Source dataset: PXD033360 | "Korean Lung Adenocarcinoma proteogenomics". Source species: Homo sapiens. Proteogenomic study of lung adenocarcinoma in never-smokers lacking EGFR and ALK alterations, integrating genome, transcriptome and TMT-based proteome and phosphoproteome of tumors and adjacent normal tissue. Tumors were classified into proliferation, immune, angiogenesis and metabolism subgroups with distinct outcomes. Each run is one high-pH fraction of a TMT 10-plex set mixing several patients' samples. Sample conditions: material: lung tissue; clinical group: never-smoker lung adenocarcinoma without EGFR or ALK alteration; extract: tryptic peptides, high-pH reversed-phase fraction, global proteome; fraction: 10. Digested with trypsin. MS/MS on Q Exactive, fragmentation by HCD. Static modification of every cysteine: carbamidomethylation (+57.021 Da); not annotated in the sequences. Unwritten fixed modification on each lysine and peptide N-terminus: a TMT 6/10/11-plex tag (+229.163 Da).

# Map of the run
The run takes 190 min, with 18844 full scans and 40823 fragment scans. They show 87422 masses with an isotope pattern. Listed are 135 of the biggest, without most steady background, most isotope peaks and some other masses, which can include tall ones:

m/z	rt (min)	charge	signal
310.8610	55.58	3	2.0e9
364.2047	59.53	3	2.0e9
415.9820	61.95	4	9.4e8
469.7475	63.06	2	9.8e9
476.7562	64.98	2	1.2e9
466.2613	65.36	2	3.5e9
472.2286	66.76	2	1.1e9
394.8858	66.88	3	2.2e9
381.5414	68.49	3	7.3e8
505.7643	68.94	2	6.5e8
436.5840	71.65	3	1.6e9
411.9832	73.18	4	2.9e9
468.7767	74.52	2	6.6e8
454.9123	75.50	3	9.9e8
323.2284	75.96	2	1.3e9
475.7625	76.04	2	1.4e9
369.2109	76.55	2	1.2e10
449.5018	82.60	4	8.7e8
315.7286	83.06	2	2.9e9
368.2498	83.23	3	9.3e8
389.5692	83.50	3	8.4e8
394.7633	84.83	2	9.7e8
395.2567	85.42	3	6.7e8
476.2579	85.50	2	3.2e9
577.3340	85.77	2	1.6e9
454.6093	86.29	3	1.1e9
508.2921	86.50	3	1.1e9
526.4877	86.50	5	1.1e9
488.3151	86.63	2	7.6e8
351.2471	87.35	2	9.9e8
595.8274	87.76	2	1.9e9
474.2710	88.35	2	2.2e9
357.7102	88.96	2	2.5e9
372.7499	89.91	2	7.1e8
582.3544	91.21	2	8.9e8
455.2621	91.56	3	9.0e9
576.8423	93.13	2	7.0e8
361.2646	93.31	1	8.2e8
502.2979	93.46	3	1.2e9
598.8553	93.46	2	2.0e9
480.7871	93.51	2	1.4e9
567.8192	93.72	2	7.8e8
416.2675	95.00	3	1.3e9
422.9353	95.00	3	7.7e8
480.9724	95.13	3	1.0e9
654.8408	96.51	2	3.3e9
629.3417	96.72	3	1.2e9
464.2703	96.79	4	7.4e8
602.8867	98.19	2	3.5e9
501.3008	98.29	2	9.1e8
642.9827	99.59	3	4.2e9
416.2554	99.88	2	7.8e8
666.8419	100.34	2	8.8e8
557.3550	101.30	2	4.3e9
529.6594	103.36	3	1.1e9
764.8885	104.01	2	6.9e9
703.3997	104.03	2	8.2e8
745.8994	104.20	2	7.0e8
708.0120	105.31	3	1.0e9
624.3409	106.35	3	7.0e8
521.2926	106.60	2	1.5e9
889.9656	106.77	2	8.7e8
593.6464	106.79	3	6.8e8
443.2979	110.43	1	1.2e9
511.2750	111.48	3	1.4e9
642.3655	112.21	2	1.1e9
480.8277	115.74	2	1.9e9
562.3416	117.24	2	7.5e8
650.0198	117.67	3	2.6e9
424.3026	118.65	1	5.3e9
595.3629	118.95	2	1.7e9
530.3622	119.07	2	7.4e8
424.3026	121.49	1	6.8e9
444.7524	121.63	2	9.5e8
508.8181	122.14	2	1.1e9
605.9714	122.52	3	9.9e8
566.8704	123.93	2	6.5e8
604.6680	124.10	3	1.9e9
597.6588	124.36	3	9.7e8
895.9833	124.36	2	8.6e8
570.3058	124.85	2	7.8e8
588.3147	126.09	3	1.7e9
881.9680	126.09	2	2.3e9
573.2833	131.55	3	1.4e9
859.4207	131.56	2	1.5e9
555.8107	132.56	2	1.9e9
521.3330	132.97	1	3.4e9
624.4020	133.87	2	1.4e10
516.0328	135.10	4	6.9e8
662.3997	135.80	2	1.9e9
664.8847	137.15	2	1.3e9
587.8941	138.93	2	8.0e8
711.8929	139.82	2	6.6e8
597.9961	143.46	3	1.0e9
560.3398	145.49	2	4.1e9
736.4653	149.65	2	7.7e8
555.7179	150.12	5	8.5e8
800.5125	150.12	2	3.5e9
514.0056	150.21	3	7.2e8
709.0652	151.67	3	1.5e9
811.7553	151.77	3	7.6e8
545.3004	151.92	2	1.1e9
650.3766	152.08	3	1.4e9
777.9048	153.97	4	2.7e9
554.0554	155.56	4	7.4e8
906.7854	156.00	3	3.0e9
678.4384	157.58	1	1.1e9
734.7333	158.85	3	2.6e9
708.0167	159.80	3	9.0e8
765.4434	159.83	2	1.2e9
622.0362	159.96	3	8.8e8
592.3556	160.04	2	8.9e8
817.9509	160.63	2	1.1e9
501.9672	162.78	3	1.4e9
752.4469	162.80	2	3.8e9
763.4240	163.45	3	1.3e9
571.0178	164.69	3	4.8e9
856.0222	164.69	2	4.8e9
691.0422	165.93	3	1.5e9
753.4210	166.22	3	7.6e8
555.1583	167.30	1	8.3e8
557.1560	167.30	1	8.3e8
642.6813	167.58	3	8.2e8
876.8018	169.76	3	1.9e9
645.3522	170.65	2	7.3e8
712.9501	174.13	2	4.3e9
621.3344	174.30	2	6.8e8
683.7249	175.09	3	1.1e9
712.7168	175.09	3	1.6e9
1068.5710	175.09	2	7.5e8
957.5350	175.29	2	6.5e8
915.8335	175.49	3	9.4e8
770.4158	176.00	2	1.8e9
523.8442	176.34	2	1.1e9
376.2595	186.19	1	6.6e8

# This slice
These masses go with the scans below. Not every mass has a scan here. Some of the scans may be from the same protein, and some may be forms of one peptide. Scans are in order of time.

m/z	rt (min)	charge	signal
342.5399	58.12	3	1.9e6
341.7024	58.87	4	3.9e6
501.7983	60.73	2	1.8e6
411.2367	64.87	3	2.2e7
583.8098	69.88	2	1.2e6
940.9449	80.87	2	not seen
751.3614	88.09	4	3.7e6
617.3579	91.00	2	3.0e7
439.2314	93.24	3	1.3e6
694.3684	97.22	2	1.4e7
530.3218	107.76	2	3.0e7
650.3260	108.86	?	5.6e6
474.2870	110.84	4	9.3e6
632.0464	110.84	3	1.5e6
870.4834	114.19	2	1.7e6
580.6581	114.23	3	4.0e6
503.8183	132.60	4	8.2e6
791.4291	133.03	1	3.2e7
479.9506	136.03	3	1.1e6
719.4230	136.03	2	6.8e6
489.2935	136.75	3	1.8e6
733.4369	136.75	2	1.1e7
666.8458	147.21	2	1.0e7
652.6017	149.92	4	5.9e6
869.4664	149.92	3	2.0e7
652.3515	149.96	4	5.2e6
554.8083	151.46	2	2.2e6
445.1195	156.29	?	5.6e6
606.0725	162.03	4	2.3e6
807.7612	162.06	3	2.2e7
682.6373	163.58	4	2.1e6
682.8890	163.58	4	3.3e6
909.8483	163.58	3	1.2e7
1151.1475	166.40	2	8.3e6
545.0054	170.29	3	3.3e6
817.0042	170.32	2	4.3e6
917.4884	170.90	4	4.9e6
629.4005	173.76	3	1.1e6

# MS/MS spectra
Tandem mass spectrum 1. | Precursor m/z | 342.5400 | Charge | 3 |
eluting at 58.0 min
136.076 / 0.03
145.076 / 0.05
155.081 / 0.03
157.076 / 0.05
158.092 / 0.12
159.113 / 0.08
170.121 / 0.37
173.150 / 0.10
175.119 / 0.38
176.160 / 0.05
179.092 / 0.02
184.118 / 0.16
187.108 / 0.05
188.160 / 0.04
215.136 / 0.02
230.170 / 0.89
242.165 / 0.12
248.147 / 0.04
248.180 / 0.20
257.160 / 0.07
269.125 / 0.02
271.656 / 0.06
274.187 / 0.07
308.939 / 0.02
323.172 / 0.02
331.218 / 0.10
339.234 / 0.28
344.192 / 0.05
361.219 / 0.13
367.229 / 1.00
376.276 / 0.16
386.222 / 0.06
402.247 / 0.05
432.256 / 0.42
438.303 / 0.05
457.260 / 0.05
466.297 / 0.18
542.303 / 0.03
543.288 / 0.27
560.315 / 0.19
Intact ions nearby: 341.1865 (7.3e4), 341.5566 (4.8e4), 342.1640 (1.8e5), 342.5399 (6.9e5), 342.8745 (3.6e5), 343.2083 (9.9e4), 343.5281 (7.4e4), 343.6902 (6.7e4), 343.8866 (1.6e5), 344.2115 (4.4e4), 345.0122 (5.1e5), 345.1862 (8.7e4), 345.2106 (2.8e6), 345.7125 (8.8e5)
Sequences that fit:
* HVQVTGR (prob. 45%)
Source protein: Fibroblast growth factor 17 (FGF17, O60258), if the peptide is right
Annotated peaks:
- 158.092: y_1-NH3
- 175.119: y_1
- 184.118: b_1^2
- 230.170: cleaved tag
- 271.656: y_5-H2O^2
- 339.234: a_1
- 367.229: b_1
- 432.256: y_4
- 438.303: a_2
- 466.297: b_2
- 542.303: y_5-H2O
- 543.288: y_5-NH3
- 560.315: y_5

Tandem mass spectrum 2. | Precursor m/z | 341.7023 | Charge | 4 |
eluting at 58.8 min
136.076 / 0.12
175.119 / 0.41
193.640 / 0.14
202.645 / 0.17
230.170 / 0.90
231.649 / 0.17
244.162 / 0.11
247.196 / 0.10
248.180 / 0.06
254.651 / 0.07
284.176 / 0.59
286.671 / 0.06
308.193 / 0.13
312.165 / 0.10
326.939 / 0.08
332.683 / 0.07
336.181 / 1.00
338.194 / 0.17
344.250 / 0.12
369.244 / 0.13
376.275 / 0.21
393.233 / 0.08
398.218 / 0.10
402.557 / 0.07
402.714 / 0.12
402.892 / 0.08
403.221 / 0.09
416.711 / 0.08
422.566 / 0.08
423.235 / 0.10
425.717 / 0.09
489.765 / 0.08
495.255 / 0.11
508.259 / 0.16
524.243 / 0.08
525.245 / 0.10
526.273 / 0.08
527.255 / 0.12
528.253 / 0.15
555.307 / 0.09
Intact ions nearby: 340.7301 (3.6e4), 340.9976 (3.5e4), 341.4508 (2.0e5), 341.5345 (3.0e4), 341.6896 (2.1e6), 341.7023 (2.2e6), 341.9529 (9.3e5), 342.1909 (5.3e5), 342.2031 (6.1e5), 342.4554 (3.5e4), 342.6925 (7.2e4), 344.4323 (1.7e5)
Sequences that fit:
* REGMERK (prob. 90%)
Source protein: Malate dehydrogenase, cytoplasmic (MDH1, P40925)
Annotated peaks:
- 193.640: b_1^2
- 230.170: cleaved tag
- 286.671: b_3^2
- 376.275: y_1
- 416.711: b_5^2
- 489.765: y_6^2
- 555.307: b_3-NH3

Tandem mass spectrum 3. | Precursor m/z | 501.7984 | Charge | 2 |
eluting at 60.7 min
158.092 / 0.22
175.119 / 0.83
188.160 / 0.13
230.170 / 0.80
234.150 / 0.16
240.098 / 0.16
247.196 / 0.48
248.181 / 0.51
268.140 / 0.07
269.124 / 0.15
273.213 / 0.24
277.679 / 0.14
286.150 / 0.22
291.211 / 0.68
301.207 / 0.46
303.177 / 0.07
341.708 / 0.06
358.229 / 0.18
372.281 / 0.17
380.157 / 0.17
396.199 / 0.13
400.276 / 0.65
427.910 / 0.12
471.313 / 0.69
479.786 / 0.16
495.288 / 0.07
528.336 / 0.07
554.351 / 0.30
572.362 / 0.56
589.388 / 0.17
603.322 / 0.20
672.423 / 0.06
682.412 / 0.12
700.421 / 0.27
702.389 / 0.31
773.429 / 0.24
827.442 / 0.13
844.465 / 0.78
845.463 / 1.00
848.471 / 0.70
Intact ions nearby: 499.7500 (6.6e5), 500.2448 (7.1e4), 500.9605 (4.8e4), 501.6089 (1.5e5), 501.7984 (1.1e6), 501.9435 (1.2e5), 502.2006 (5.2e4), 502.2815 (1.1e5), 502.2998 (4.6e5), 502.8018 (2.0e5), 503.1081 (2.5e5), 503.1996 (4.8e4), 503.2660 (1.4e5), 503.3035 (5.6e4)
Sequences that fit:
* AVATQQR (prob. 99%)
Source protein: Trafficking protein particle complex subunit 12 (TRAPPC12, Q8WVT3)
Annotated peaks:
- 158.092: y_1-NH3
- 175.119: y_1
- 230.170: cleaved tag
- 273.213: a_1
- 286.150: y_2-NH3
- 301.207: b_1
- 303.177: y_2
- 372.281: a_2
- 400.276: b_2
- 471.313: b_3
- 554.351: b_4-H2O
- 572.362: b_4
- 603.322: y_5
- 672.423: a_5
- 682.412: b_5-H2O
- 700.421: b_5
- 702.389: y_6

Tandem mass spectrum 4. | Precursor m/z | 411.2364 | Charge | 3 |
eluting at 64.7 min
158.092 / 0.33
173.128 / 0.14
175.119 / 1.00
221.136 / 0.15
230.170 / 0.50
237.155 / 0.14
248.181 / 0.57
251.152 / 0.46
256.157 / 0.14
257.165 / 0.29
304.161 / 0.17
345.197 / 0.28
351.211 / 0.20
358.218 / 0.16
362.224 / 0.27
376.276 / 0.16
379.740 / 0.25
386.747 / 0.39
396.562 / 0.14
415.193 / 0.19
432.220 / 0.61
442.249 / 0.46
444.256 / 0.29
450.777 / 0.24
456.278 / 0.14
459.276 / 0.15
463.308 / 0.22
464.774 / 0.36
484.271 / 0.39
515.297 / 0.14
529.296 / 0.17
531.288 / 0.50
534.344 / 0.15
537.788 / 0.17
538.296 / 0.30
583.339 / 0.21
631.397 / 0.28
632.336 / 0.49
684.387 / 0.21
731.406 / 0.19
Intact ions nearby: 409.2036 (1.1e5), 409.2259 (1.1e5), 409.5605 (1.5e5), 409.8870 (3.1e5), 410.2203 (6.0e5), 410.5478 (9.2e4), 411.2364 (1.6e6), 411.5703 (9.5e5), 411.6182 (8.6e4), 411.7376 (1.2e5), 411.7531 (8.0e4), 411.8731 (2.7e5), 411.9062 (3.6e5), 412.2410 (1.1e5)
Sequences that fit:
* DRVTVQER (prob. 99%)
Source protein: Microfibrillar-associated protein 1 (MFAP1, P55081)
Annotated peaks:
- 158.092: y_1-NH3
- 175.119: y_1
- 230.170: cleaved tag
- 251.152: b_2^2
- 304.161: y_2
- 345.197: b_1
- 351.211: b_4^2
- 415.193: y_3-NH3
- 432.220: y_3
- 444.256: y_7^2
- 464.774: b_6^2
- 484.271: b_2-NH3
- 529.296: b_7^2
- 531.288: y_4
- 583.339: b_3-NH3
- 632.336: y_5
- 684.387: b_4-NH3
- 731.406: y_6

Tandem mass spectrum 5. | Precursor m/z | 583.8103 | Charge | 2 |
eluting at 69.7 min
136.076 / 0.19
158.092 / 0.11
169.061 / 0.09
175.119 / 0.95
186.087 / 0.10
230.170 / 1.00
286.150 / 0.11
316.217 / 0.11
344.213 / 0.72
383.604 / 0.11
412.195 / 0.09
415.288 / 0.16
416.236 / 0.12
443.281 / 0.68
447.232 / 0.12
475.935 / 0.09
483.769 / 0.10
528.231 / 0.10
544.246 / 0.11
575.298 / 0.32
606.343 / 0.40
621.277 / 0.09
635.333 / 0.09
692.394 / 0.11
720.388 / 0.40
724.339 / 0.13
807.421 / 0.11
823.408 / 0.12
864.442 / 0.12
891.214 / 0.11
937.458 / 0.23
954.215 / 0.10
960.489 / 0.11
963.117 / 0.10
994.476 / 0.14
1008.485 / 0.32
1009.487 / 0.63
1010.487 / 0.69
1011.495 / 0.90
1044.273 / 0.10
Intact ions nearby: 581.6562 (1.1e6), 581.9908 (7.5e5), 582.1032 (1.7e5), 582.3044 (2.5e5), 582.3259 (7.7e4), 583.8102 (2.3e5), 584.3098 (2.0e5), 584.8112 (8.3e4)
Sequences that fit:
* NVYNSGQR (prob. 99%)
Source protein: Heterogeneous nuclear ribonucleoprotein U-like protein 2 (HNRNPUL2, Q1KMD3)
Annotated peaks:
- 136.076: immonium Y
- 158.092: y_1-NH3
- 175.119: y_1
- 186.087: GQ internal
- 230.170: cleaved tag
- 286.150: y_2-NH3
- 316.217: a_1
- 344.213: b_1
- 415.288: a_2
- 443.281: b_2
- 447.232: y_4
- 544.246: y_5-NH3
- 575.298: precursor-NH3^2
- 606.343: b_3
- 692.394: a_4
- 720.388: b_4
- 724.339: y_6
- 807.421: b_5
- 823.408: y_7
- 864.442: b_6

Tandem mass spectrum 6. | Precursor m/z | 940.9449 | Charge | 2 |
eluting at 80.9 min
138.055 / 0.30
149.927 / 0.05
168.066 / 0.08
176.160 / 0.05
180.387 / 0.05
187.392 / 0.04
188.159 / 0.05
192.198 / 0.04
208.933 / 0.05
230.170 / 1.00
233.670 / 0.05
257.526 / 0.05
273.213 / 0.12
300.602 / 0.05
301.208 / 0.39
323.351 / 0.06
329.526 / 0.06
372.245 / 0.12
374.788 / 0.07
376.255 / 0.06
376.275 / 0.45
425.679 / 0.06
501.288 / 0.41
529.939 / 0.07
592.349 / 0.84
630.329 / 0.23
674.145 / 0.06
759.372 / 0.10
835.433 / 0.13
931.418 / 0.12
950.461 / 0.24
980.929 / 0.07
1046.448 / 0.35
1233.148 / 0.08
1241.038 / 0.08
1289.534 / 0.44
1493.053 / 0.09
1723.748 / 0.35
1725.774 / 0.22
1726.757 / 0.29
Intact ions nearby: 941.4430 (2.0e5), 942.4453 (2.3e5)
Sequences that fit:
* AAEEQ[+0.9840]GDDQDSEK (prob. 99%)
Source protein: Heterogeneous nuclear ribonucleoprotein U-like protein 2 (HNRNPUL2, Q1KMD3)
Annotated peaks:
- 230.170: cleaved tag
- 273.213: a_1
- 301.208: b_1
- 372.245: b_2
- 376.275: y_1
- 501.288: b_3
- 592.349: y_3
- 630.329: b_4
- 759.372: b_5
- 835.433: y_5
- 931.418: b_7
- 950.461: y_6
- 1046.448: b_8
- 1289.534: b_10

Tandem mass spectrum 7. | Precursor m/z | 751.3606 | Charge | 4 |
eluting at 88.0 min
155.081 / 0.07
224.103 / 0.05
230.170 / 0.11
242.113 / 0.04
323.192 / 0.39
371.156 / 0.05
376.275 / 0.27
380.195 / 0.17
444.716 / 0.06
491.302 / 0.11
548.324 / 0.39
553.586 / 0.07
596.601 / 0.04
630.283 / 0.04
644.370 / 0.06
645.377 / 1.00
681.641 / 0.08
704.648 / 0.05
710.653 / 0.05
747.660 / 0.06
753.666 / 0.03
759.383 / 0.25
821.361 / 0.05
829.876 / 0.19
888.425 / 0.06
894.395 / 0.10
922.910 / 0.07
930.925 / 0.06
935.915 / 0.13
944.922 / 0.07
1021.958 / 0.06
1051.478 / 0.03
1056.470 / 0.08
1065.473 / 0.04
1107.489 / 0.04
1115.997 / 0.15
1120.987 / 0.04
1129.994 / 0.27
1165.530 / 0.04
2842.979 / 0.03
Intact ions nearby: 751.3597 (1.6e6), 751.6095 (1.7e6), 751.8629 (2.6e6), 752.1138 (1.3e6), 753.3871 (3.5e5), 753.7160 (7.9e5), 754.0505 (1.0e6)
Sequences that fit:
* REEDEPEERSGDETPGSEVPGDK (prob. 99%)
Source protein: Heterogeneous nuclear ribonucleoprotein U-like protein 2 (HNRNPUL2, Q1KMD3)
Annotated peaks:
- 155.081: PG internal
- 224.103: PGS-H2O internal
- 230.170: cleaved tag
- 242.113: PGS internal
- 323.192: y_4^2
- 371.156: PGSE internal
- 376.275: y_1
- 380.195: b_4^2
- 444.716: b_5^2
- 491.302: y_2
- 548.324: y_3
- 553.586: b_12^3
- 596.601: b_13^3
- 630.283: b_14^3
- 645.377: y_4
- 681.641: b_16^3
- 710.653: b_17^3
- 753.666: b_18^3
- 759.383: b_4
- 821.361: b_12-NH3^2
- 829.876: b_12^2
- 888.425: b_5
- 894.395: b_13^2
- 935.915: b_14-H2O^2
- 944.922: b_14^2
- 1021.958: b_16^2
- 1056.470: b_17-H2O^2
- 1065.473: b_17^2
- 1120.987: b_18-H2O^2
- 1129.994: b_18^2

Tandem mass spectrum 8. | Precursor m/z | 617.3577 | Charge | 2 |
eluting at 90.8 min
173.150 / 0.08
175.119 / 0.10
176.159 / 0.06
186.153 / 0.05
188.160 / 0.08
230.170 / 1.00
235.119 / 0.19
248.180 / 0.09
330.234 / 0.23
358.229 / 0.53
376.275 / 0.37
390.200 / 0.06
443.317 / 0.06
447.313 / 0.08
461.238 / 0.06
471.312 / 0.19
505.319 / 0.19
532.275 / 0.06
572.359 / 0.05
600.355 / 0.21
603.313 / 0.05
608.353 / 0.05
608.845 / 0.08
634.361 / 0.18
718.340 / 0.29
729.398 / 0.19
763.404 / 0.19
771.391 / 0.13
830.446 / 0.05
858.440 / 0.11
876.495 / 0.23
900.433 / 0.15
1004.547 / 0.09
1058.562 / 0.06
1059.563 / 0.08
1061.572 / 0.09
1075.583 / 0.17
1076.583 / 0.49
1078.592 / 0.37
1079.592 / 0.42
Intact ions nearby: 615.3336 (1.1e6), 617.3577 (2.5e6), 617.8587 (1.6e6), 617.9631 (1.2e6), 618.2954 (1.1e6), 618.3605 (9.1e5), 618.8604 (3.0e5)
Sequences that fit:
* AGLEEEK (prob. 98%)
Source protein: Golgin subfamily B member 1 (GOLGB1, Q14789)
Annotated peaks:
- 230.170: cleaved tag
- 330.234: a_2
- 358.229: b_2
- 376.275: y_1
- 443.317: a_3
- 471.312: b_3
- 505.319: y_2
- 572.359: a_4
- 600.355: b_4
- 608.353: precursor-H2O^2
- 608.845: precursor-NH3^2
- 634.361: y_3
- 729.398: b_5
- 763.404: y_4
- 830.446: a_6
- 858.440: b_6
- 876.495: y_5

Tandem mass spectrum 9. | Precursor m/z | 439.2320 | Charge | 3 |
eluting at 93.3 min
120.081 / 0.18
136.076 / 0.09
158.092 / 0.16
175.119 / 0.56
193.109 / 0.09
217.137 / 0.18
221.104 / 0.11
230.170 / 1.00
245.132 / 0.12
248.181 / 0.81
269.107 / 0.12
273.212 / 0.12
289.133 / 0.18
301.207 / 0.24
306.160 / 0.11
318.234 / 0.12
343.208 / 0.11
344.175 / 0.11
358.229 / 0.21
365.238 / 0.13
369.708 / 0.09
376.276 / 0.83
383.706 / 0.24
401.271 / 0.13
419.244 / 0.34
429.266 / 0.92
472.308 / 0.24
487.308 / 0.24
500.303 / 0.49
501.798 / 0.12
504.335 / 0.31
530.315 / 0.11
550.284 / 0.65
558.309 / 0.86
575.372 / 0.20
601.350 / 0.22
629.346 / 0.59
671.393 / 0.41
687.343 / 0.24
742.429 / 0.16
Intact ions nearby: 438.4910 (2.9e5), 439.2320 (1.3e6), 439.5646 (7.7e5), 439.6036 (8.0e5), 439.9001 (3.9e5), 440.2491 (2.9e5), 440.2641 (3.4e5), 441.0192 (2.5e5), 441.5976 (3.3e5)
Sequences that fit:
* AQAEHMLMR (prob. 99%)
Source protein: 1-phosphatidylinositol 4,5-bisphosphate phosphodiesterase gamma-1 (PLCG1, P19174)
Annotated peaks:
- 158.092: y_1-NH3
- 175.119: y_1
- 217.137: ML-CO internal
- 230.170: cleaved tag
- 245.132: ML internal
- 269.107: HM internal
- 273.212: a_1
- 289.133: y_2-NH3
- 301.207: b_1
- 306.160: y_2
- 344.175: y_5^2
- 383.706: b_5^2
- 401.271: a_2
- 419.244: y_3
- 429.266: b_2
- 472.308: a_3
- 500.303: b_3
- 550.284: y_4
- 601.350: a_4
- 629.346: b_4
- 687.343: y_5

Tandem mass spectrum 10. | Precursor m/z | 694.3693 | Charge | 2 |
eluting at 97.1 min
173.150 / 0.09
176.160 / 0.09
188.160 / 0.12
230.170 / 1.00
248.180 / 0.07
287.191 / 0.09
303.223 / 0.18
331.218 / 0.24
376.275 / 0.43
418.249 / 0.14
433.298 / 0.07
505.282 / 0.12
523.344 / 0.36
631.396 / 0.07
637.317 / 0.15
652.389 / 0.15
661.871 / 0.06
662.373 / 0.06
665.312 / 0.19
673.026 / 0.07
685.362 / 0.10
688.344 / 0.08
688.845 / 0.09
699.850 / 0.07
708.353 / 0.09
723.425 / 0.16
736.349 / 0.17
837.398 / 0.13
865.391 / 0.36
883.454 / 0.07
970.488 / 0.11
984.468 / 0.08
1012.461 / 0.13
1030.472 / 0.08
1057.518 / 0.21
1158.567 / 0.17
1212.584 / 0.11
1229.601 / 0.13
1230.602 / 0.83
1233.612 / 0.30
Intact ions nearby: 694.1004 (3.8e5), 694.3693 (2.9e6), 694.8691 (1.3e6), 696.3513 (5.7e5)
Sequences that fit:
* TSSCAEFK (prob. 99%)
Source protein: Hematopoietic progenitor cell antigen CD34 (CD34, P28906)
Annotated peaks:
- 230.170: cleaved tag
- 303.223: a_1
- 331.218: b_1
- 376.275: y_1
- 418.249: b_2
- 505.282: b_3
- 523.344: y_2
- 637.317: a_4
- 652.389: y_3
- 665.312: b_4
- 685.362: precursor-H2O^2
- 708.353: a_5
- 723.425: y_4
- 736.349: b_5
- 837.398: a_6
- 865.391: b_6
- 883.454: y_5
- 970.488: y_6
- 984.468: a_7
- 1012.461: b_7
- 1057.518: y_7

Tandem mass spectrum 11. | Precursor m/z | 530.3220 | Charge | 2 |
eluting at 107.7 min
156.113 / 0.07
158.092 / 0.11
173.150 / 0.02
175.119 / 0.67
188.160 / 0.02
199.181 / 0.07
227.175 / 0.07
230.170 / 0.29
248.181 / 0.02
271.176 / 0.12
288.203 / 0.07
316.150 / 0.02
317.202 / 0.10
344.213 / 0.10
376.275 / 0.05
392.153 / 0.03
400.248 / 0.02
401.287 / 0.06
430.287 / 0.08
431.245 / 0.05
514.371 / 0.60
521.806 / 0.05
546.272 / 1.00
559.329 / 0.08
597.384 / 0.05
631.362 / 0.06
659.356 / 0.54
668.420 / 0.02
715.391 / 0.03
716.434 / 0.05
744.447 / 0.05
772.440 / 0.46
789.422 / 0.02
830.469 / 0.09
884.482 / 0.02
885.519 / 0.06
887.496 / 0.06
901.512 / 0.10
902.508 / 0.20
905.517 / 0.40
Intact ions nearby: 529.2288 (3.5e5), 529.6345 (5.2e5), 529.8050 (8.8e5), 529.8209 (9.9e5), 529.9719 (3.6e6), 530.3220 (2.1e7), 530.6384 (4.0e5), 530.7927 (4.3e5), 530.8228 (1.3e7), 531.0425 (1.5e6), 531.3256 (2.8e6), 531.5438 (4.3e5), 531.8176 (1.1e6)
Sequences that fit:
* NSDILIR (prob. 99%)
Source protein: Inositol 1,4,5-trisphosphate-gated calcium channel ITPR3 (ITPR3, Q14573)
Annotated peaks:
- 158.092: y_1-NH3
- 175.119: y_1
- 199.181: IL-CO internal
- 227.175: IL internal
- 230.170: cleaved tag
- 271.176: y_2-NH3
- 288.203: y_2
- 316.150: SDI internal
- 344.213: b_1
- 401.287: y_3
- 431.245: b_2
- 514.371: y_4
- 521.806: precursor-NH3^2
- 546.272: b_3
- 631.362: a_4
- 659.356: b_4
- 716.434: y_6
- 744.447: a_5
- 772.440: b_5
- 885.519: b_6

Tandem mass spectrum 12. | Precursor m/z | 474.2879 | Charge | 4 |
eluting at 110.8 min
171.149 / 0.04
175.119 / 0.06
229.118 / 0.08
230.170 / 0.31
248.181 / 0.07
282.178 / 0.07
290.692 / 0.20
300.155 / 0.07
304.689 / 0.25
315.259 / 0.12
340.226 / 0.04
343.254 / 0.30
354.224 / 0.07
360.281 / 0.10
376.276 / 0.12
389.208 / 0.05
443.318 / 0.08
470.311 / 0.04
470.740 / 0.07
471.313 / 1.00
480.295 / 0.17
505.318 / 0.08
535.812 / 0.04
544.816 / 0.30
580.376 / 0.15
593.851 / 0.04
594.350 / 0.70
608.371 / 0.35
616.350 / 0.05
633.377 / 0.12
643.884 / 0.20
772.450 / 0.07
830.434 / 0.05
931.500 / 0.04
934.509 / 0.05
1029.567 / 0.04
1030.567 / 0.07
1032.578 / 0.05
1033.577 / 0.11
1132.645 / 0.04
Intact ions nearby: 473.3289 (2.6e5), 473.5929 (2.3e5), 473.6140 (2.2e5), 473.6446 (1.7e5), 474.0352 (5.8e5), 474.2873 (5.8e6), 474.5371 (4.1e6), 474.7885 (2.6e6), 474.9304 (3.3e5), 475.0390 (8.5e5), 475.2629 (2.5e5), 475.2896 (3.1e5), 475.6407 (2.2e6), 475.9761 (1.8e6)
Sequences that fit:
* IQHVVEAVRQEK (prob. 99%)
Source protein: Golgin subfamily B member 1 (GOLGB1, Q14789)
Annotated peaks:
- 229.118: VE internal
- 230.170: cleaved tag
- 300.155: VEA internal
- 304.689: b_3^2
- 315.259: a_1
- 343.254: b_1
- 354.224: b_4^2
- 376.276: y_1
- 443.318: a_2
- 471.313: b_2
- 480.295: y_6^2
- 505.318: y_2
- 535.812: y_7-H2O^2
- 544.816: y_7^2
- 580.376: a_3
- 594.350: y_8^2
- 608.371: b_3
- 616.350: y_3-NH3
- 633.377: y_3
- 643.884: y_9^2
- 772.450: y_4-NH3

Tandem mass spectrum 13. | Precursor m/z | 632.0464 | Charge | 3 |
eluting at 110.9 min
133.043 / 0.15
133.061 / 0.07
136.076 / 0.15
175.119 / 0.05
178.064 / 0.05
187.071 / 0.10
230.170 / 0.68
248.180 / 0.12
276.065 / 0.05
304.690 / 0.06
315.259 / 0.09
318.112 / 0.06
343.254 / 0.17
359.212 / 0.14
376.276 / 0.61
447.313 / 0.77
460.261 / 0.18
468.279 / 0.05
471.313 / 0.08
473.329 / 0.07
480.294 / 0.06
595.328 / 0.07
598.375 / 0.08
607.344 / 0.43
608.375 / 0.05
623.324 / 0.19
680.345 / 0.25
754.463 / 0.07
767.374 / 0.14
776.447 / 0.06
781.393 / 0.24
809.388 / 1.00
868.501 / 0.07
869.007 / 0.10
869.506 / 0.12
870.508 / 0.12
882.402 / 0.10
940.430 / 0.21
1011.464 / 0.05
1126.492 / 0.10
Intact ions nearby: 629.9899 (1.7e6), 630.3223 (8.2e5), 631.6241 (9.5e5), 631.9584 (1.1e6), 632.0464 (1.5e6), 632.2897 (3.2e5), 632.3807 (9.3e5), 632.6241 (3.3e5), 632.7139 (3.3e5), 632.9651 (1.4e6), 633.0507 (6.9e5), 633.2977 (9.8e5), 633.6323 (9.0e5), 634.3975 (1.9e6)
The same neutral mass as scan 12, at another charge and at about the same time. The peaks in common include scan 12's b_1, b_2, b_3, b_3^2, y_1 and y_6^2.
Sequences that fit:
* IQHVVEAVRQEK (prob. 90%)
Source protein: Golgin subfamily B member 1 (GOLGB1, Q14789)
Annotated peaks:
- 230.170: cleaved tag
- 304.690: b_3^2
- 315.259: a_1
- 343.254: b_1
- 376.276: y_1
- 468.279: b_6^2
- 471.313: b_2
- 480.294: y_6^2
- 608.375: b_3
- 776.447: y_11^2
Looks chimeric with: ETYGEMADCCAK, charge 3, m/z 631.62; its peaks: y_2 447.313, b_2 460.261, y_3 607.344, b_3 623.324, b_4 680.345, y_4 767.374, b_5 809.388, y_5 882.402, b_6 940.430, b_7 1011.464, b_8 1126.492

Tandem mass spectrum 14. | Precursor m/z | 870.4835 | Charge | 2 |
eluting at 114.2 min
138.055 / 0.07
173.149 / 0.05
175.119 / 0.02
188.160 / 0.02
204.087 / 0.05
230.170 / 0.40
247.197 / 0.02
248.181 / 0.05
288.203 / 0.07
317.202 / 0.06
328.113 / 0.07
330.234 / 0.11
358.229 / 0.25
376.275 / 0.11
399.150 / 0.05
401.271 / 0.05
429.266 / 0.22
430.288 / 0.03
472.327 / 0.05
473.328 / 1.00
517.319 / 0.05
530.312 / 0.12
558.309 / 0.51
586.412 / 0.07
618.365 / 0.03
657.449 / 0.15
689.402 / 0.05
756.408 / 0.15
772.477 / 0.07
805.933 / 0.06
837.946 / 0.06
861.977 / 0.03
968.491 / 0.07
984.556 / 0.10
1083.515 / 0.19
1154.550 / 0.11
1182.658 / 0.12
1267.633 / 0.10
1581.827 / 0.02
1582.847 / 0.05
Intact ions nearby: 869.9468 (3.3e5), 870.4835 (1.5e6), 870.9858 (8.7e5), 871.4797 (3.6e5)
Sequences that fit:
* QAEPTPDDALPK (prob. 99%)
Source protein: Protein VAC14 homolog (VAC14, Q08AM6)
Annotated peaks:
- 230.170: cleaved tag
- 328.113: PDD internal
- 330.234: a_1
- 358.229: b_1
- 376.275: y_1
- 399.150: PDDA internal
- 401.271: a_2
- 429.266: b_2
- 473.328: y_2
- 530.312: a_3
- 558.309: b_3
- 586.412: y_3
- 657.449: y_4
- 756.408: b_5
- 772.477: y_5
- 861.977: precursor-NH3^2
- 968.491: b_7
- 984.556: y_7
- 1083.515: b_8
- 1154.550: b_9
- 1182.658: y_9
- 1267.633: b_10

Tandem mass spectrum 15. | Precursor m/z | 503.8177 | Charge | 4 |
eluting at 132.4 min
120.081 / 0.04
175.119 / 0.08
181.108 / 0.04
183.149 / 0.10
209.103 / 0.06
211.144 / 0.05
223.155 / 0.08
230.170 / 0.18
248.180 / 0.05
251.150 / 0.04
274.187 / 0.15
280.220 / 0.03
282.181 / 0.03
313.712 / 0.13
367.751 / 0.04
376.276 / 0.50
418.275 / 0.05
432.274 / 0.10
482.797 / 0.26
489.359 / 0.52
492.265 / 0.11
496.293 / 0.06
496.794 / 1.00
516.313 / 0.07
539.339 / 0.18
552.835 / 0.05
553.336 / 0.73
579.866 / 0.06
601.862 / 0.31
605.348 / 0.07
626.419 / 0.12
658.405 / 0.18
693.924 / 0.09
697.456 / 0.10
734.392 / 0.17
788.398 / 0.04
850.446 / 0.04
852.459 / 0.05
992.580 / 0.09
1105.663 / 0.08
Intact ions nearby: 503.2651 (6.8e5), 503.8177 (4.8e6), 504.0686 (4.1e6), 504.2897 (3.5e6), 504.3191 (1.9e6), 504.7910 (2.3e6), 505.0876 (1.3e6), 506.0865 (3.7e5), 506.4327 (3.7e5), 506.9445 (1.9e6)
Sequences that fit:
* KFEEIPIAHIK (prob. 99%)
Source protein: Small ribosomal subunit protein uS11m (MRPS11, P82912)
Annotated peaks:
- 120.081: immonium F
- 181.108: AH-CO internal
- 183.149: IP-CO internal
- 209.103: AH internal
- 211.144: IP internal
- 223.155: HI-CO internal
- 230.170: cleaved tag
- 251.150: HI internal
- 282.181: PIA internal
- 313.712: y_3^2
- 367.751: b_2^2
- 376.276: y_1
- 432.274: b_3^2
- 489.359: y_2
- 496.794: b_4^2
- 553.336: b_5^2
- 601.862: b_6^2
- 626.419: y_3
- 658.405: b_7^2
- 693.924: b_8^2
- 697.456: y_4
- 992.580: b_4
- 1105.663: b_5

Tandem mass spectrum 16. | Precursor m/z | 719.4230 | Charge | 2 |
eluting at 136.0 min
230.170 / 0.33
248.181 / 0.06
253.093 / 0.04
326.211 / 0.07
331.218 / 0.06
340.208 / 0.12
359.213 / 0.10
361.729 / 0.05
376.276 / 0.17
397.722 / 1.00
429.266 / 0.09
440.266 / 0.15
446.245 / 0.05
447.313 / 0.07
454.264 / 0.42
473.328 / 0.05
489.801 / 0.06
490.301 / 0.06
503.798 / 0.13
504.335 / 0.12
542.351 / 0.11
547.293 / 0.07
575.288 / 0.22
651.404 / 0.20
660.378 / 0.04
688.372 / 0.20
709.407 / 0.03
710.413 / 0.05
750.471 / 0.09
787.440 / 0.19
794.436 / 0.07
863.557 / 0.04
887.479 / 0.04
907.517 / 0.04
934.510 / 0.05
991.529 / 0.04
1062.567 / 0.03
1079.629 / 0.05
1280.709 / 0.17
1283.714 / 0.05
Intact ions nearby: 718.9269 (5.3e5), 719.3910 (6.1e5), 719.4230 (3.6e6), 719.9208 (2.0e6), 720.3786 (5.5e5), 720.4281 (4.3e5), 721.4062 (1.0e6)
Sequences that fit:
* ESELVFGAK (prob. 99%)
Source protein: Nitric oxide synthase 3 (NOS3, P29474)
Annotated peaks:
- 230.170: cleaved tag
- 331.218: a_1
- 359.213: b_1
- 376.276: y_1
- 446.245: b_2
- 447.313: y_2
- 504.335: y_3
- 547.293: a_3
- 575.288: b_3
- 651.404: y_4
- 660.378: a_4
- 688.372: b_4
- 710.413: precursor-H2O^2
- 750.471: y_5
- 787.440: b_5
- 863.557: y_6
- 934.510: b_6
- 991.529: b_7
- 1062.567: b_8
- 1079.629: y_8

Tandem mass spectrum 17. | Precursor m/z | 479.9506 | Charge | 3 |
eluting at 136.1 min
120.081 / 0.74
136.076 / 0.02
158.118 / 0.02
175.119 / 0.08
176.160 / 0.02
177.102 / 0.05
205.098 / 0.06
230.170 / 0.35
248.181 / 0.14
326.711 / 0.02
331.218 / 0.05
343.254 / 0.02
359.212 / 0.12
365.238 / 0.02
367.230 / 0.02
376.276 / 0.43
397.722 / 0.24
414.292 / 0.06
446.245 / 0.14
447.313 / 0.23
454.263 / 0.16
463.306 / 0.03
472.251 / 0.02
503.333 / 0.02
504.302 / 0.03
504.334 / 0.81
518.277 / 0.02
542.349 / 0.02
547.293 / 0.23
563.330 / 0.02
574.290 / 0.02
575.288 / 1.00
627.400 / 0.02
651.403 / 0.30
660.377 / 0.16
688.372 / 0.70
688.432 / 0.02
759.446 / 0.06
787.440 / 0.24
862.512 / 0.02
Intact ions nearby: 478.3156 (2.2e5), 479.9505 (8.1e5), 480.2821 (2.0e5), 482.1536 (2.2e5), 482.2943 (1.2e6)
The same neutral mass as scan 16, at another charge and at about the same time. Shared peaks include that scan's b_2, b_3, b_4, b_5, y_1, y_2, y_3 and y_4.
Sequences that fit:
* ESELVFGAK (prob. 99%)
Source protein: Nitric oxide synthase 3 (NOS3, P29474)
Annotated peaks:
- 120.081: immonium F
- 177.102: FG-CO internal
- 205.098: FG internal
- 230.170: cleaved tag
- 331.218: a_1
- 359.212: b_1
- 367.230: y_5-NH3^2
- 376.276: y_1
- 446.245: b_2
- 447.313: y_2
- 504.334: y_3
- 547.293: a_3
- 575.288: b_3
- 651.403: y_4
- 660.377: a_4
- 688.372: b_4
- 759.446: a_5
- 787.440: b_5

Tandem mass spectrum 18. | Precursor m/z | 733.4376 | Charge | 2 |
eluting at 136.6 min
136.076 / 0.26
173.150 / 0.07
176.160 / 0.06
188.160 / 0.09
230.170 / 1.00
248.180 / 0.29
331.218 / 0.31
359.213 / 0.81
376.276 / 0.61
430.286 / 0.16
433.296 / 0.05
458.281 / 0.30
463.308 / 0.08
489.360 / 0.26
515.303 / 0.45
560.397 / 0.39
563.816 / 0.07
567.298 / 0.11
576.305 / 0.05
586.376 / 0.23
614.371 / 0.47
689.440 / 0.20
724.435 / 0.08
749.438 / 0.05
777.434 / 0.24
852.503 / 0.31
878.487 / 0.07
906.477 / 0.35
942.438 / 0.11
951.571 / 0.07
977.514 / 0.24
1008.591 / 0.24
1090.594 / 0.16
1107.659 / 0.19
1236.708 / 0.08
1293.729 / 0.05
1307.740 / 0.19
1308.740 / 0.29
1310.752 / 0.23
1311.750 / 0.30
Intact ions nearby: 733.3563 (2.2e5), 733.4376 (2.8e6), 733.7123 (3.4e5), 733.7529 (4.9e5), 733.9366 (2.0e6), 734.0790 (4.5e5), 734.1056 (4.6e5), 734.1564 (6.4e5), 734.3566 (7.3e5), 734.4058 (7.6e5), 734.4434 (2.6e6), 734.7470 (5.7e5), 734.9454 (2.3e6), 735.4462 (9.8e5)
Sequences that fit:
* EVGVYEALK (prob. 99%)
Source protein: Malate dehydrogenase, cytoplasmic (MDH1, P40925)
Annotated peaks:
- 136.076: immonium Y
- 230.170: cleaved tag
- 331.218: a_1
- 359.213: b_1
- 376.276: y_1
- 430.286: a_2
- 458.281: b_2
- 489.360: y_2
- 515.303: b_3
- 560.397: y_3
- 586.376: a_4
- 614.371: b_4
- 689.440: y_4
- 724.435: precursor-H2O^2
- 749.438: a_5
- 777.434: b_5
- 852.503: y_5
- 878.487: a_6
- 906.477: b_6
- 951.571: y_6
- 977.514: b_7
- 1008.591: y_7
- 1090.594: b_8
- 1107.659: y_8

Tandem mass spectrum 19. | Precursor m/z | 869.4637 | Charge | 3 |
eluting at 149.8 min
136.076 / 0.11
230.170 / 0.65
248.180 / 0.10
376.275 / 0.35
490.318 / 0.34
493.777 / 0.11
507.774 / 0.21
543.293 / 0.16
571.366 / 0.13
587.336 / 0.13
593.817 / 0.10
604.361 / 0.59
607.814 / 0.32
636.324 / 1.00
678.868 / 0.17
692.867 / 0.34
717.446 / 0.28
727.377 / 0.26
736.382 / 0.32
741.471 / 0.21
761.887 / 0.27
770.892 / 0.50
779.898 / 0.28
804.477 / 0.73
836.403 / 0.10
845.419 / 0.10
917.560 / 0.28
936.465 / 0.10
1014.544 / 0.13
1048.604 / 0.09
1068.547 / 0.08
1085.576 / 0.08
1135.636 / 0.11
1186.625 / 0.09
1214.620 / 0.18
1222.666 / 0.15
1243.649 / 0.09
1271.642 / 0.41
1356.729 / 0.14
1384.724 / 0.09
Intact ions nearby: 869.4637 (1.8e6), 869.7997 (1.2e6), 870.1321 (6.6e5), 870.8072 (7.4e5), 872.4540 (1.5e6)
Sequences that fit:
* RIQEEEAEGISSMLSLNNK (prob. 99%)
Source protein: Inositol 1,4,5-trisphosphate-gated calcium channel ITPR3 (ITPR3, Q14573)
Annotated peaks:
- 230.170: cleaved tag
- 376.275: y_1
- 490.318: y_2
- 507.774: b_6^2
- 543.293: b_7^2
- 587.336: y_3-NH3
- 604.361: y_3
- 607.814: b_8^2
- 636.324: b_9^2
- 692.867: b_10^2
- 717.446: y_4
- 727.377: b_11-H2O^2
- 736.382: b_11^2
- 770.892: b_12-H2O^2
- 779.898: b_12^2
- 804.477: y_5
- 845.419: b_13^2
- 917.560: y_6
- 936.465: b_15-H2O^2
- 1014.544: b_6
- 1048.604: y_7
- 1068.547: b_7-NH3
- 1085.576: b_7
- 1135.636: y_8
- 1186.625: a_8
- 1214.620: b_8
- 1222.666: y_9
- 1243.649: a_9
- 1271.642: b_9
- 1356.729: a_10
- 1384.724: b_10

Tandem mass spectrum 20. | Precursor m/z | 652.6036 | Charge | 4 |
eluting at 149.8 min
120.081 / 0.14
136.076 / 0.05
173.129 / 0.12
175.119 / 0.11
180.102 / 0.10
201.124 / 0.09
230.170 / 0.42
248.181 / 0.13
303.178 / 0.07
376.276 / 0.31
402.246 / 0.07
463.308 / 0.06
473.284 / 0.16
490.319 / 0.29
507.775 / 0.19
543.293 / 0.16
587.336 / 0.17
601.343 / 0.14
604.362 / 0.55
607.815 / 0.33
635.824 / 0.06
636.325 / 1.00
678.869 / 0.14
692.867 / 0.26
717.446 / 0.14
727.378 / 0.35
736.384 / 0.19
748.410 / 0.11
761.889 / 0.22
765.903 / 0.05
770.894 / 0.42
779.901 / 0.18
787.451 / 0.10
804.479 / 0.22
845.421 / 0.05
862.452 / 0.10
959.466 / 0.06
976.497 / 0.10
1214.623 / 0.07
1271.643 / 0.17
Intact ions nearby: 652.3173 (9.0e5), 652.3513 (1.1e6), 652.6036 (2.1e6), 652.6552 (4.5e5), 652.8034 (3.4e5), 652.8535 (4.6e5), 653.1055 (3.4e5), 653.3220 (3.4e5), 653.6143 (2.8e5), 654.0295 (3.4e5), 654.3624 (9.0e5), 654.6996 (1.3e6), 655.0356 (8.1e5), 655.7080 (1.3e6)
Sequences that fit:
* RIQEEEAEGISSMLSLNNK with an M+1 precursor (prob. 99%)
Source protein: Inositol 1,4,5-trisphosphate-gated calcium channel ITPR3 (ITPR3, Q14573)
Annotated peaks:
- 173.129: IS-CO internal
- 201.124: IS internal
- 230.170: cleaved tag
- 376.276: y_1
- 490.319: y_2
- 507.775: b_6^2
- 543.293: b_7^2
- 587.336: y_3-NH3
- 604.362: y_3
- 607.815: b_8^2
- 636.325: b_9^2
- 692.867: b_10^2
- 717.446: y_4
- 727.378: b_11-H2O^2
- 736.384: b_11^2
- 770.894: b_12-H2O^2
- 779.901: b_12^2
- 787.451: y_5-NH3
- 804.479: y_5
- 845.421: b_13^2
- 1214.623: b_8
- 1271.643: b_9

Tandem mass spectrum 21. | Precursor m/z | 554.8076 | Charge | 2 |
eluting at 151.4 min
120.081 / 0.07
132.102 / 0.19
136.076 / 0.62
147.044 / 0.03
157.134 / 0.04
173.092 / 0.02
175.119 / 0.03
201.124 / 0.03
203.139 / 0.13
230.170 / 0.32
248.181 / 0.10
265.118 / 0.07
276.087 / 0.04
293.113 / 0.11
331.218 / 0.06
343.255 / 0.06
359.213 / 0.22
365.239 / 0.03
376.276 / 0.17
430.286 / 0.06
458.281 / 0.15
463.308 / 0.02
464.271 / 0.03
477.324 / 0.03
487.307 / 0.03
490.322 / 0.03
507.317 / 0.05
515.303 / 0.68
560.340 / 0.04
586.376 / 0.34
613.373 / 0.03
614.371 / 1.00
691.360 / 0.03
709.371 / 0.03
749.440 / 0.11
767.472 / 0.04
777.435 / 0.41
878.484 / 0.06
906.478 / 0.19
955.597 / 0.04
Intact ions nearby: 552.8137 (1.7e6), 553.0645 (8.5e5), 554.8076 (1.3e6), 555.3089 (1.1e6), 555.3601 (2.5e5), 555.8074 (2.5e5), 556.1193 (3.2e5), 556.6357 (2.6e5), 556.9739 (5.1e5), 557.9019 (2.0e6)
Against scan 18, this peptide measures about 357.26 Da lighter. Recurring here: scan 18's b_1, b_2, b_3, b_4, b_5 and b_6. Shifted by that mass: scan 18's y_2 to 132.102 (y_1 here), y_3 to 203.139 (y_2 here).
Sequences that fit:
* EVGVYEAL (prob. 99%)
Source protein: Malate dehydrogenase, cytoplasmic (MDH1, P40925)
Annotated peaks:
- 132.102: y_1
- 136.076: immonium Y
- 203.139: y_2
- 230.170: cleaved tag
- 265.118: YE-CO internal
- 293.113: YE internal
- 331.218: a_1
- 359.213: b_1
- 430.286: a_2
- 458.281: b_2
- 487.307: a_3
- 515.303: b_3
- 586.376: a_4
- 614.371: b_4
- 749.440: a_5
- 777.435: b_5
- 878.484: a_6
- 906.478: b_6

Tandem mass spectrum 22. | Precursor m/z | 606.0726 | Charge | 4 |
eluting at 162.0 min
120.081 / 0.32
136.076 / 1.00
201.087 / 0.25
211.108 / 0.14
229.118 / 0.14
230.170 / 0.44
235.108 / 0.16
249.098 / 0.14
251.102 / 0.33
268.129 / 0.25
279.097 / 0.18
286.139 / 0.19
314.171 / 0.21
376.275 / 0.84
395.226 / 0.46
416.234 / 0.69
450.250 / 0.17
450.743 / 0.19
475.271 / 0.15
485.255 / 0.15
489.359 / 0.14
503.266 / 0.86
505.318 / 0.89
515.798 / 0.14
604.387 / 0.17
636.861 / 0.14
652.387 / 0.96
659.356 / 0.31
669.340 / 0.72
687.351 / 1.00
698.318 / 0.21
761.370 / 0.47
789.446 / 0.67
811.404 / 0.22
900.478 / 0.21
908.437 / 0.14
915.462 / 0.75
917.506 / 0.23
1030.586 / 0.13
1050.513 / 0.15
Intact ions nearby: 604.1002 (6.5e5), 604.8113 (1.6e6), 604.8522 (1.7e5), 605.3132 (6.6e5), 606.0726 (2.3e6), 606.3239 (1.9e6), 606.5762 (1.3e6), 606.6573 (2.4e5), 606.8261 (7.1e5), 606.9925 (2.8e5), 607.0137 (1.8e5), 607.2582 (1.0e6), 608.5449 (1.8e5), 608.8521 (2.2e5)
Sequences that fit:
* ADSPSIDYAELLQHFEK (prob. 99%)
Source protein: Protein VAC14 homolog (VAC14, Q08AM6)
Annotated peaks:
- 120.081: immonium F
- 136.076: immonium Y
- 201.087: AE internal
- 229.118: ID internal
- 230.170: cleaved tag
- 235.108: YA internal
- 251.102: DY-CO internal
- 279.097: DY internal
- 314.171: AEL internal
- 376.275: y_1
- 395.226: y_4^2
- 416.234: b_2
- 450.250: y_5-H2O^2
- 450.743: y_5-NH3^2
- 475.271: a_3
- 485.255: b_3-H2O
- 503.266: b_3
- 505.318: y_2
- 515.798: y_6^2
- 636.861: y_8^2
- 652.387: y_3
- 659.356: a_5
- 687.351: b_5
- 789.446: y_4
- 900.478: y_5-NH3
- 915.462: b_7
- 917.506: y_5
- 1030.586: y_6

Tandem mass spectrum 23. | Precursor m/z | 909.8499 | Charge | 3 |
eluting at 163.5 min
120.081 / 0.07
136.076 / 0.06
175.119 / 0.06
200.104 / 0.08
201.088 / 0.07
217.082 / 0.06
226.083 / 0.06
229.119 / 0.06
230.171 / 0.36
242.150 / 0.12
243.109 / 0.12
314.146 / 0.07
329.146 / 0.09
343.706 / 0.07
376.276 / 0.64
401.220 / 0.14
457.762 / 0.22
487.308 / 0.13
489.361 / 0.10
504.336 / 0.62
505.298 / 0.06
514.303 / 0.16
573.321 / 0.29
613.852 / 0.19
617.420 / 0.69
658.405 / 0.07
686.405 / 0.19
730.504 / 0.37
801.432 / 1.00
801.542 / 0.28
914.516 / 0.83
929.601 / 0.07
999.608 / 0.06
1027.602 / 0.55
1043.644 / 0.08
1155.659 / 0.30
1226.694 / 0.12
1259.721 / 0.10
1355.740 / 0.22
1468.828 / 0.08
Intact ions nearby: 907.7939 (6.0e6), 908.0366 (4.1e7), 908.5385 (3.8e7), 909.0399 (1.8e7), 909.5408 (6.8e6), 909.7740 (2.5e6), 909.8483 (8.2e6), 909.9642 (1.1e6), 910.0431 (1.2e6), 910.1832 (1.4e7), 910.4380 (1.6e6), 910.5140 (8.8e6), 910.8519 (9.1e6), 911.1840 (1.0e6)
Sequences that fit:
* TNQIDLLQAEISENQAIIQK (prob. 99%)
Source protein: Golgin subfamily B member 1 (GOLGB1, Q14789)
Annotated peaks:
- 200.104: QA internal
- 201.088: AE internal
- 217.082: SE internal
- 229.119: ID internal
- 230.171: cleaved tag
- 242.150: QI internal
- 243.109: NQ internal
- 314.146: NQA internal
- 329.146: QAE internal
- 376.276: y_1
- 487.308: y_2-NH3
- 504.336: y_2
- 573.321: b_3
- 617.420: y_3
- 686.405: b_4
- 730.504: y_4
- 801.432: b_5
- 801.542: y_5
- 914.516: b_6
- 929.601: y_6
- 999.608: a_7
- 1027.602: b_7
- 1043.644: y_7
- 1155.659: b_8
- 1226.694: b_9
- 1259.721: y_9
- 1355.740: b_10
- 1468.828: b_11

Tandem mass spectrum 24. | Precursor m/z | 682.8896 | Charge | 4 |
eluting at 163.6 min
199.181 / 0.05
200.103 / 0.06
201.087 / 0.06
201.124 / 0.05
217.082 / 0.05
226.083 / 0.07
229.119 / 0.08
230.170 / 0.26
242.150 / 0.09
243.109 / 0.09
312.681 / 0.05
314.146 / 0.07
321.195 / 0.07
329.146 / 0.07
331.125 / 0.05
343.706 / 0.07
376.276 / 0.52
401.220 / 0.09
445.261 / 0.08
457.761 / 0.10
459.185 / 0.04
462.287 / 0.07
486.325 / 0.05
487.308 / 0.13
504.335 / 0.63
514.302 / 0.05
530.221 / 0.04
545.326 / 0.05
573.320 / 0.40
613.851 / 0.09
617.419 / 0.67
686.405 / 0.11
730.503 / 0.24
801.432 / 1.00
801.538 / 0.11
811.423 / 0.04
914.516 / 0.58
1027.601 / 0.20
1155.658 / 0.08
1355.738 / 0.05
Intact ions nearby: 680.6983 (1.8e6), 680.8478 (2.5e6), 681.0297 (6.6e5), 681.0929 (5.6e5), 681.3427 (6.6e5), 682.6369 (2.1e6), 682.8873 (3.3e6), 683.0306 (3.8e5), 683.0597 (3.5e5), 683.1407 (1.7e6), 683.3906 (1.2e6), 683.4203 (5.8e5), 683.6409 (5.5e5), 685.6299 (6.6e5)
Sequences that fit:
* TNQIDLLQAEISENQAIIQK with an M+1 precursor (prob. 98%)
Source protein: Golgin subfamily B member 1 (GOLGB1, Q14789)
Annotated peaks:
- 200.103: QA internal
- 201.087: AE internal
- 201.124: IS internal
- 217.082: SE internal
- 229.119: ID internal
- 230.170: cleaved tag
- 242.150: QI internal
- 243.109: NQ internal
- 314.146: NQA internal
- 329.146: QAE internal
- 331.125: SEN internal
- 376.276: y_1
- 445.261: b_2
- 459.185: SENQ internal
- 486.325: y_2-H2O
- 487.308: y_2-NH3
- 504.335: y_2
- 545.326: a_3
- 573.320: b_3
- 617.419: y_3
- 686.405: b_4
- 730.503: y_4
- 801.432: b_5
- 801.538: y_5
- 914.516: b_6
- 1027.601: b_7
- 1155.658: b_8
- 1355.738: b_10

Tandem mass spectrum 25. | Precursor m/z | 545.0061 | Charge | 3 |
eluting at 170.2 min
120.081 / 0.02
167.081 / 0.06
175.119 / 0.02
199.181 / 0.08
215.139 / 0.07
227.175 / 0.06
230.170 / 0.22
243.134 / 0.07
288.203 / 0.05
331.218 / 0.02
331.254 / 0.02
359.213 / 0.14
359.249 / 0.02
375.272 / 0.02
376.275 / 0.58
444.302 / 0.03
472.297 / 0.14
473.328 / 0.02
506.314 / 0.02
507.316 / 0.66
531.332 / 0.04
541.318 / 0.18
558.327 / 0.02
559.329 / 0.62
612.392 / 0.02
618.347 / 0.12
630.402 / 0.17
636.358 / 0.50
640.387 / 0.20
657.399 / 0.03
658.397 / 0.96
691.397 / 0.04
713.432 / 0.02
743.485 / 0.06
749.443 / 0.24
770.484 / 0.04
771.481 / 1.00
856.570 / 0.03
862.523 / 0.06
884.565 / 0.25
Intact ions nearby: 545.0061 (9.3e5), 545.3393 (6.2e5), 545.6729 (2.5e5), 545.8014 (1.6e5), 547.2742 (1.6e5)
Sequences that fit:
* ELSVLLLEMK (prob. 99%)
Source protein: Golgin subfamily B member 1 (GOLGB1, Q14789)
Annotated peaks:
- 199.181: LL-CO internal
- 215.139: LE-CO internal
- 227.175: LL internal
- 230.170: cleaved tag
- 243.134: LE internal
- 331.218: a_1
- 359.213: b_1
- 359.249: y_1-NH3
- 376.275: y_1
- 444.302: a_2
- 472.297: b_2
- 507.316: y_2
- 531.332: a_3
- 541.318: b_3-H2O
- 559.329: b_3
- 618.347: y_3-H2O
- 630.402: a_4
- 636.358: y_3
- 640.387: b_4-H2O
- 658.397: b_4
- 743.485: a_5
- 749.443: y_4
- 771.481: b_5
- 856.570: a_6
- 862.523: y_5
- 884.565: b_6

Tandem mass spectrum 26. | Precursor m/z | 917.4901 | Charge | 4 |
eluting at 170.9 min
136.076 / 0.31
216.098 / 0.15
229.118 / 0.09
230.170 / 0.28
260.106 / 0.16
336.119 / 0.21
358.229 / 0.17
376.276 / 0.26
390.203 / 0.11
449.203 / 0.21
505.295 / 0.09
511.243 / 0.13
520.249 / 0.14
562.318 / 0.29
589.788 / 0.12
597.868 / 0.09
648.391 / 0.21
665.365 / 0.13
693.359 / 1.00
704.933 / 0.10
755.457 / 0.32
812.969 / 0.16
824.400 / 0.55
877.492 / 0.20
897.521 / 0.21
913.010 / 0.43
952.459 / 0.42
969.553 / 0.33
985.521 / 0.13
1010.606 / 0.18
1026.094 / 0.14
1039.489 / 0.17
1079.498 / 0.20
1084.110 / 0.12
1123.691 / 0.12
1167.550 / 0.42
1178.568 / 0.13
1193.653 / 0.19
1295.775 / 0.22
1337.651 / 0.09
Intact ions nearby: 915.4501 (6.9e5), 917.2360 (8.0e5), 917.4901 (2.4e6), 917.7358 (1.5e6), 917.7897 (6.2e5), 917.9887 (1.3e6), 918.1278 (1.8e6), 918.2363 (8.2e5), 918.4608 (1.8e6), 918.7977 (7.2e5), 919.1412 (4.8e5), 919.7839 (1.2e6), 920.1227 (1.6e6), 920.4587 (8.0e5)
Sequences that fit:
* QFGMMQSQIGYDILAEDTITALLHNNRK with an M+1 precursor (prob. 99%)
Source protein: Inositol 1,4,5-trisphosphate-gated calcium channel ITPR3 (ITPR3, Q14573)
Annotated peaks:
- 136.076: immonium Y
- 216.098: QS internal
- 229.118: DI internal
- 230.170: cleaved tag
- 260.106: MQ internal
- 336.119: GYD internal
- 358.229: b_1
- 376.276: y_1
- 449.203: IGYD internal
- 505.295: b_2
- 562.318: b_3
- 597.868: y_8^2
- 648.391: y_9^2
- 665.365: a_4
- 693.359: b_4
- 704.933: y_10^2
- 755.457: y_11^2
- 812.969: y_12^2
- 824.400: b_5
- 877.492: y_13^2
- 897.521: y_5
- 913.010: y_14^2
- 952.459: b_6
- 969.553: y_15^2
- 1010.606: y_6
- 1026.094: y_16^2
- 1039.489: b_7
- 1123.691: y_7
- 1167.550: b_8
- 1193.653: y_19^2
- 1295.775: y_9
- 1337.651: b_10

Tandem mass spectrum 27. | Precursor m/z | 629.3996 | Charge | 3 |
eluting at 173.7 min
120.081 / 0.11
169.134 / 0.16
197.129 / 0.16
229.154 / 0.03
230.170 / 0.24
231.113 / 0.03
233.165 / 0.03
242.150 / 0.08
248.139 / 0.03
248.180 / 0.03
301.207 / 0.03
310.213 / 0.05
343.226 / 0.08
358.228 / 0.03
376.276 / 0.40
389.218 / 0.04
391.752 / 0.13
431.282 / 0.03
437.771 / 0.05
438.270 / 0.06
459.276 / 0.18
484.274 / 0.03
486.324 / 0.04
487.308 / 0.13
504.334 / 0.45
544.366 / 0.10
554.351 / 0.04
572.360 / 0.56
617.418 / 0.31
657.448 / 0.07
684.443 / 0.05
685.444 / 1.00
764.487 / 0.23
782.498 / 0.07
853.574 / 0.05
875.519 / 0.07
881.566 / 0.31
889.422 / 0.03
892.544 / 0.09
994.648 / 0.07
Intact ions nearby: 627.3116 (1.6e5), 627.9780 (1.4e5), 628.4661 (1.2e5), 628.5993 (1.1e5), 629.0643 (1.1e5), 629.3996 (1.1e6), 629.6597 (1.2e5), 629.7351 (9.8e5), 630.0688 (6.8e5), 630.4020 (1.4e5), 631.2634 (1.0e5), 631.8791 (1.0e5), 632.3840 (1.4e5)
Sequences that fit:
* AGTLLPVIQFLQK (prob. 99%)
Source protein: Periodic tryptophan protein 2 homolog (PWP2, Q15269)
Annotated peaks:
- 120.081: immonium F
- 169.134: PV-CO internal
- 197.129: PV internal
- 230.170: cleaved tag
- 242.150: IQ internal
- 301.207: b_1
- 310.213: LPV internal
- 358.228: b_2
- 376.276: y_1
- 389.218: IQF internal
- 431.282: a_3
- 438.270: PVIQ internal
- 459.276: b_3
- 486.324: y_2-H2O
- 487.308: y_2-NH3
- 504.334: y_2
- 544.366: a_4
- 554.351: b_4-H2O
- 572.360: b_4
- 617.418: y_3
- 657.448: a_5
- 685.444: b_5
- 764.487: y_4
- 782.498: b_6
- 853.574: a_7
- 875.519: y_5-NH3
- 881.566: b_7
- 892.544: y_5
- 994.648: b_8

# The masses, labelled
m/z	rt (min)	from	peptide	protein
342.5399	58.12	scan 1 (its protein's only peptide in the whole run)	HVQVTGR (only a guess)	FGF17, if the peptide is right (rests on one peptide)
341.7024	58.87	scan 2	REGMERK	MDH1
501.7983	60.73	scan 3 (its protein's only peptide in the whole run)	AVATQQR	TRAPPC12 (rests on one peptide)
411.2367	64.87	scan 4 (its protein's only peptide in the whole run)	DRVTVQER	MFAP1 (rests on one peptide)
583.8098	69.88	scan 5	NVYNSGQR	HNRNPUL2
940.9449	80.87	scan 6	AAEEQ[+0.9840]GDDQDSEK	HNRNPUL2
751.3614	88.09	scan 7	REEDEPEERSGDETPGSEVPGDK	HNRNPUL2
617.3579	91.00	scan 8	AGLEEEK	GOLGB1
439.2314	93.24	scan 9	AQAEHMLMR	PLCG1
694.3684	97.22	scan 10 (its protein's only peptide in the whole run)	TSSCAEFK	CD34 (rests on one peptide)
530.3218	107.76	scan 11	NSDILIR	ITPR3
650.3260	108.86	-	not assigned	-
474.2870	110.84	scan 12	IQHVVEAVRQEK	GOLGB1
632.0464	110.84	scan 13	IQHVVEAVRQEK	GOLGB1
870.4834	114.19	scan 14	QAEPTPDDALPK	VAC14
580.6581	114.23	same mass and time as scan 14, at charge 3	QAEPTPDDALPK	VAC14
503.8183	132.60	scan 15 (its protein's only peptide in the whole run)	KFEEIPIAHIK	MRPS11 (rests on one peptide)
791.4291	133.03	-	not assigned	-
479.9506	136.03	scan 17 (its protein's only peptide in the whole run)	ESELVFGAK	NOS3 (rests on one peptide)
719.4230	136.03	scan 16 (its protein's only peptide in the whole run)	ESELVFGAK	NOS3 (rests on one peptide)
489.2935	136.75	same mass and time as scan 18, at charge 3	EVGVYEALK	MDH1
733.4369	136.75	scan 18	EVGVYEALK	MDH1
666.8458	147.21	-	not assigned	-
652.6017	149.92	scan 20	RIQEEEAEGISSMLSLNNK with an M+1 precursor	ITPR3
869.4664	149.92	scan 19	RIQEEEAEGISSMLSLNNK	ITPR3
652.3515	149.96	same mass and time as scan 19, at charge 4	RIQEEEAEGISSMLSLNNK	ITPR3
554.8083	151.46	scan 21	EVGVYEAL	MDH1
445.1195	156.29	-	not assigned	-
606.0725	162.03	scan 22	ADSPSIDYAELLQHFEK	VAC14
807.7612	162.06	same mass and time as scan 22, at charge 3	ADSPSIDYAELLQHFEK	VAC14
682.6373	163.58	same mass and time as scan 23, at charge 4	TNQIDLLQAEISENQAIIQK	GOLGB1
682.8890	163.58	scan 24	TNQIDLLQAEISENQAIIQK with an M+1 precursor	GOLGB1
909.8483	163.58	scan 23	TNQIDLLQAEISENQAIIQK	GOLGB1
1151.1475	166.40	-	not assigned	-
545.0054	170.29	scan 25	ELSVLLLEMK	GOLGB1
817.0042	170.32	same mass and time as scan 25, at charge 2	ELSVLLLEMK	GOLGB1
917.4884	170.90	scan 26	QFGMMQSQIGYDILAEDTITALLHNNRK with an M+1 precursor	ITPR3
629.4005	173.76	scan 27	AGTLLPVIQFLQK	PWP2

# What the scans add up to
- Scans 2, 18 and 21: 3 peptides of Malate dehydrogenase, cytoplasmic (MDH1, P40925). These scans cover residues 93-99 and 206-214 of its 334 residues.
- Scans 5, 6 and 7: 3 peptides of Heterogeneous nuclear ribonucleoprotein U-like protein 2 (HNRNPUL2, Q1KMD3). These scans cover residues 152-187 and 539-546 of its 747 residues.
- Scans 8, 12, 13, 23, 24 and 25: 4 peptides of Golgin subfamily B member 1 (GOLGB1, Q14789). These scans cover residues 558-567, 1105-1124, 1632-1643 and 1850-1856 of its 3259 residues.
- Scans 11, 19, 20 and 26: 3 peptides of Inositol 1,4,5-trisphosphate-gated calcium channel ITPR3 (ITPR3, Q14573). These scans cover residues 577-604, 661-667 and 2076-2094 of its 2671 residues.
- Scans 14 and 22: 2 peptides of Protein VAC14 homolog (VAC14, Q08AM6). These scans cover residues 348-359 and 741-757 of its 782 residues.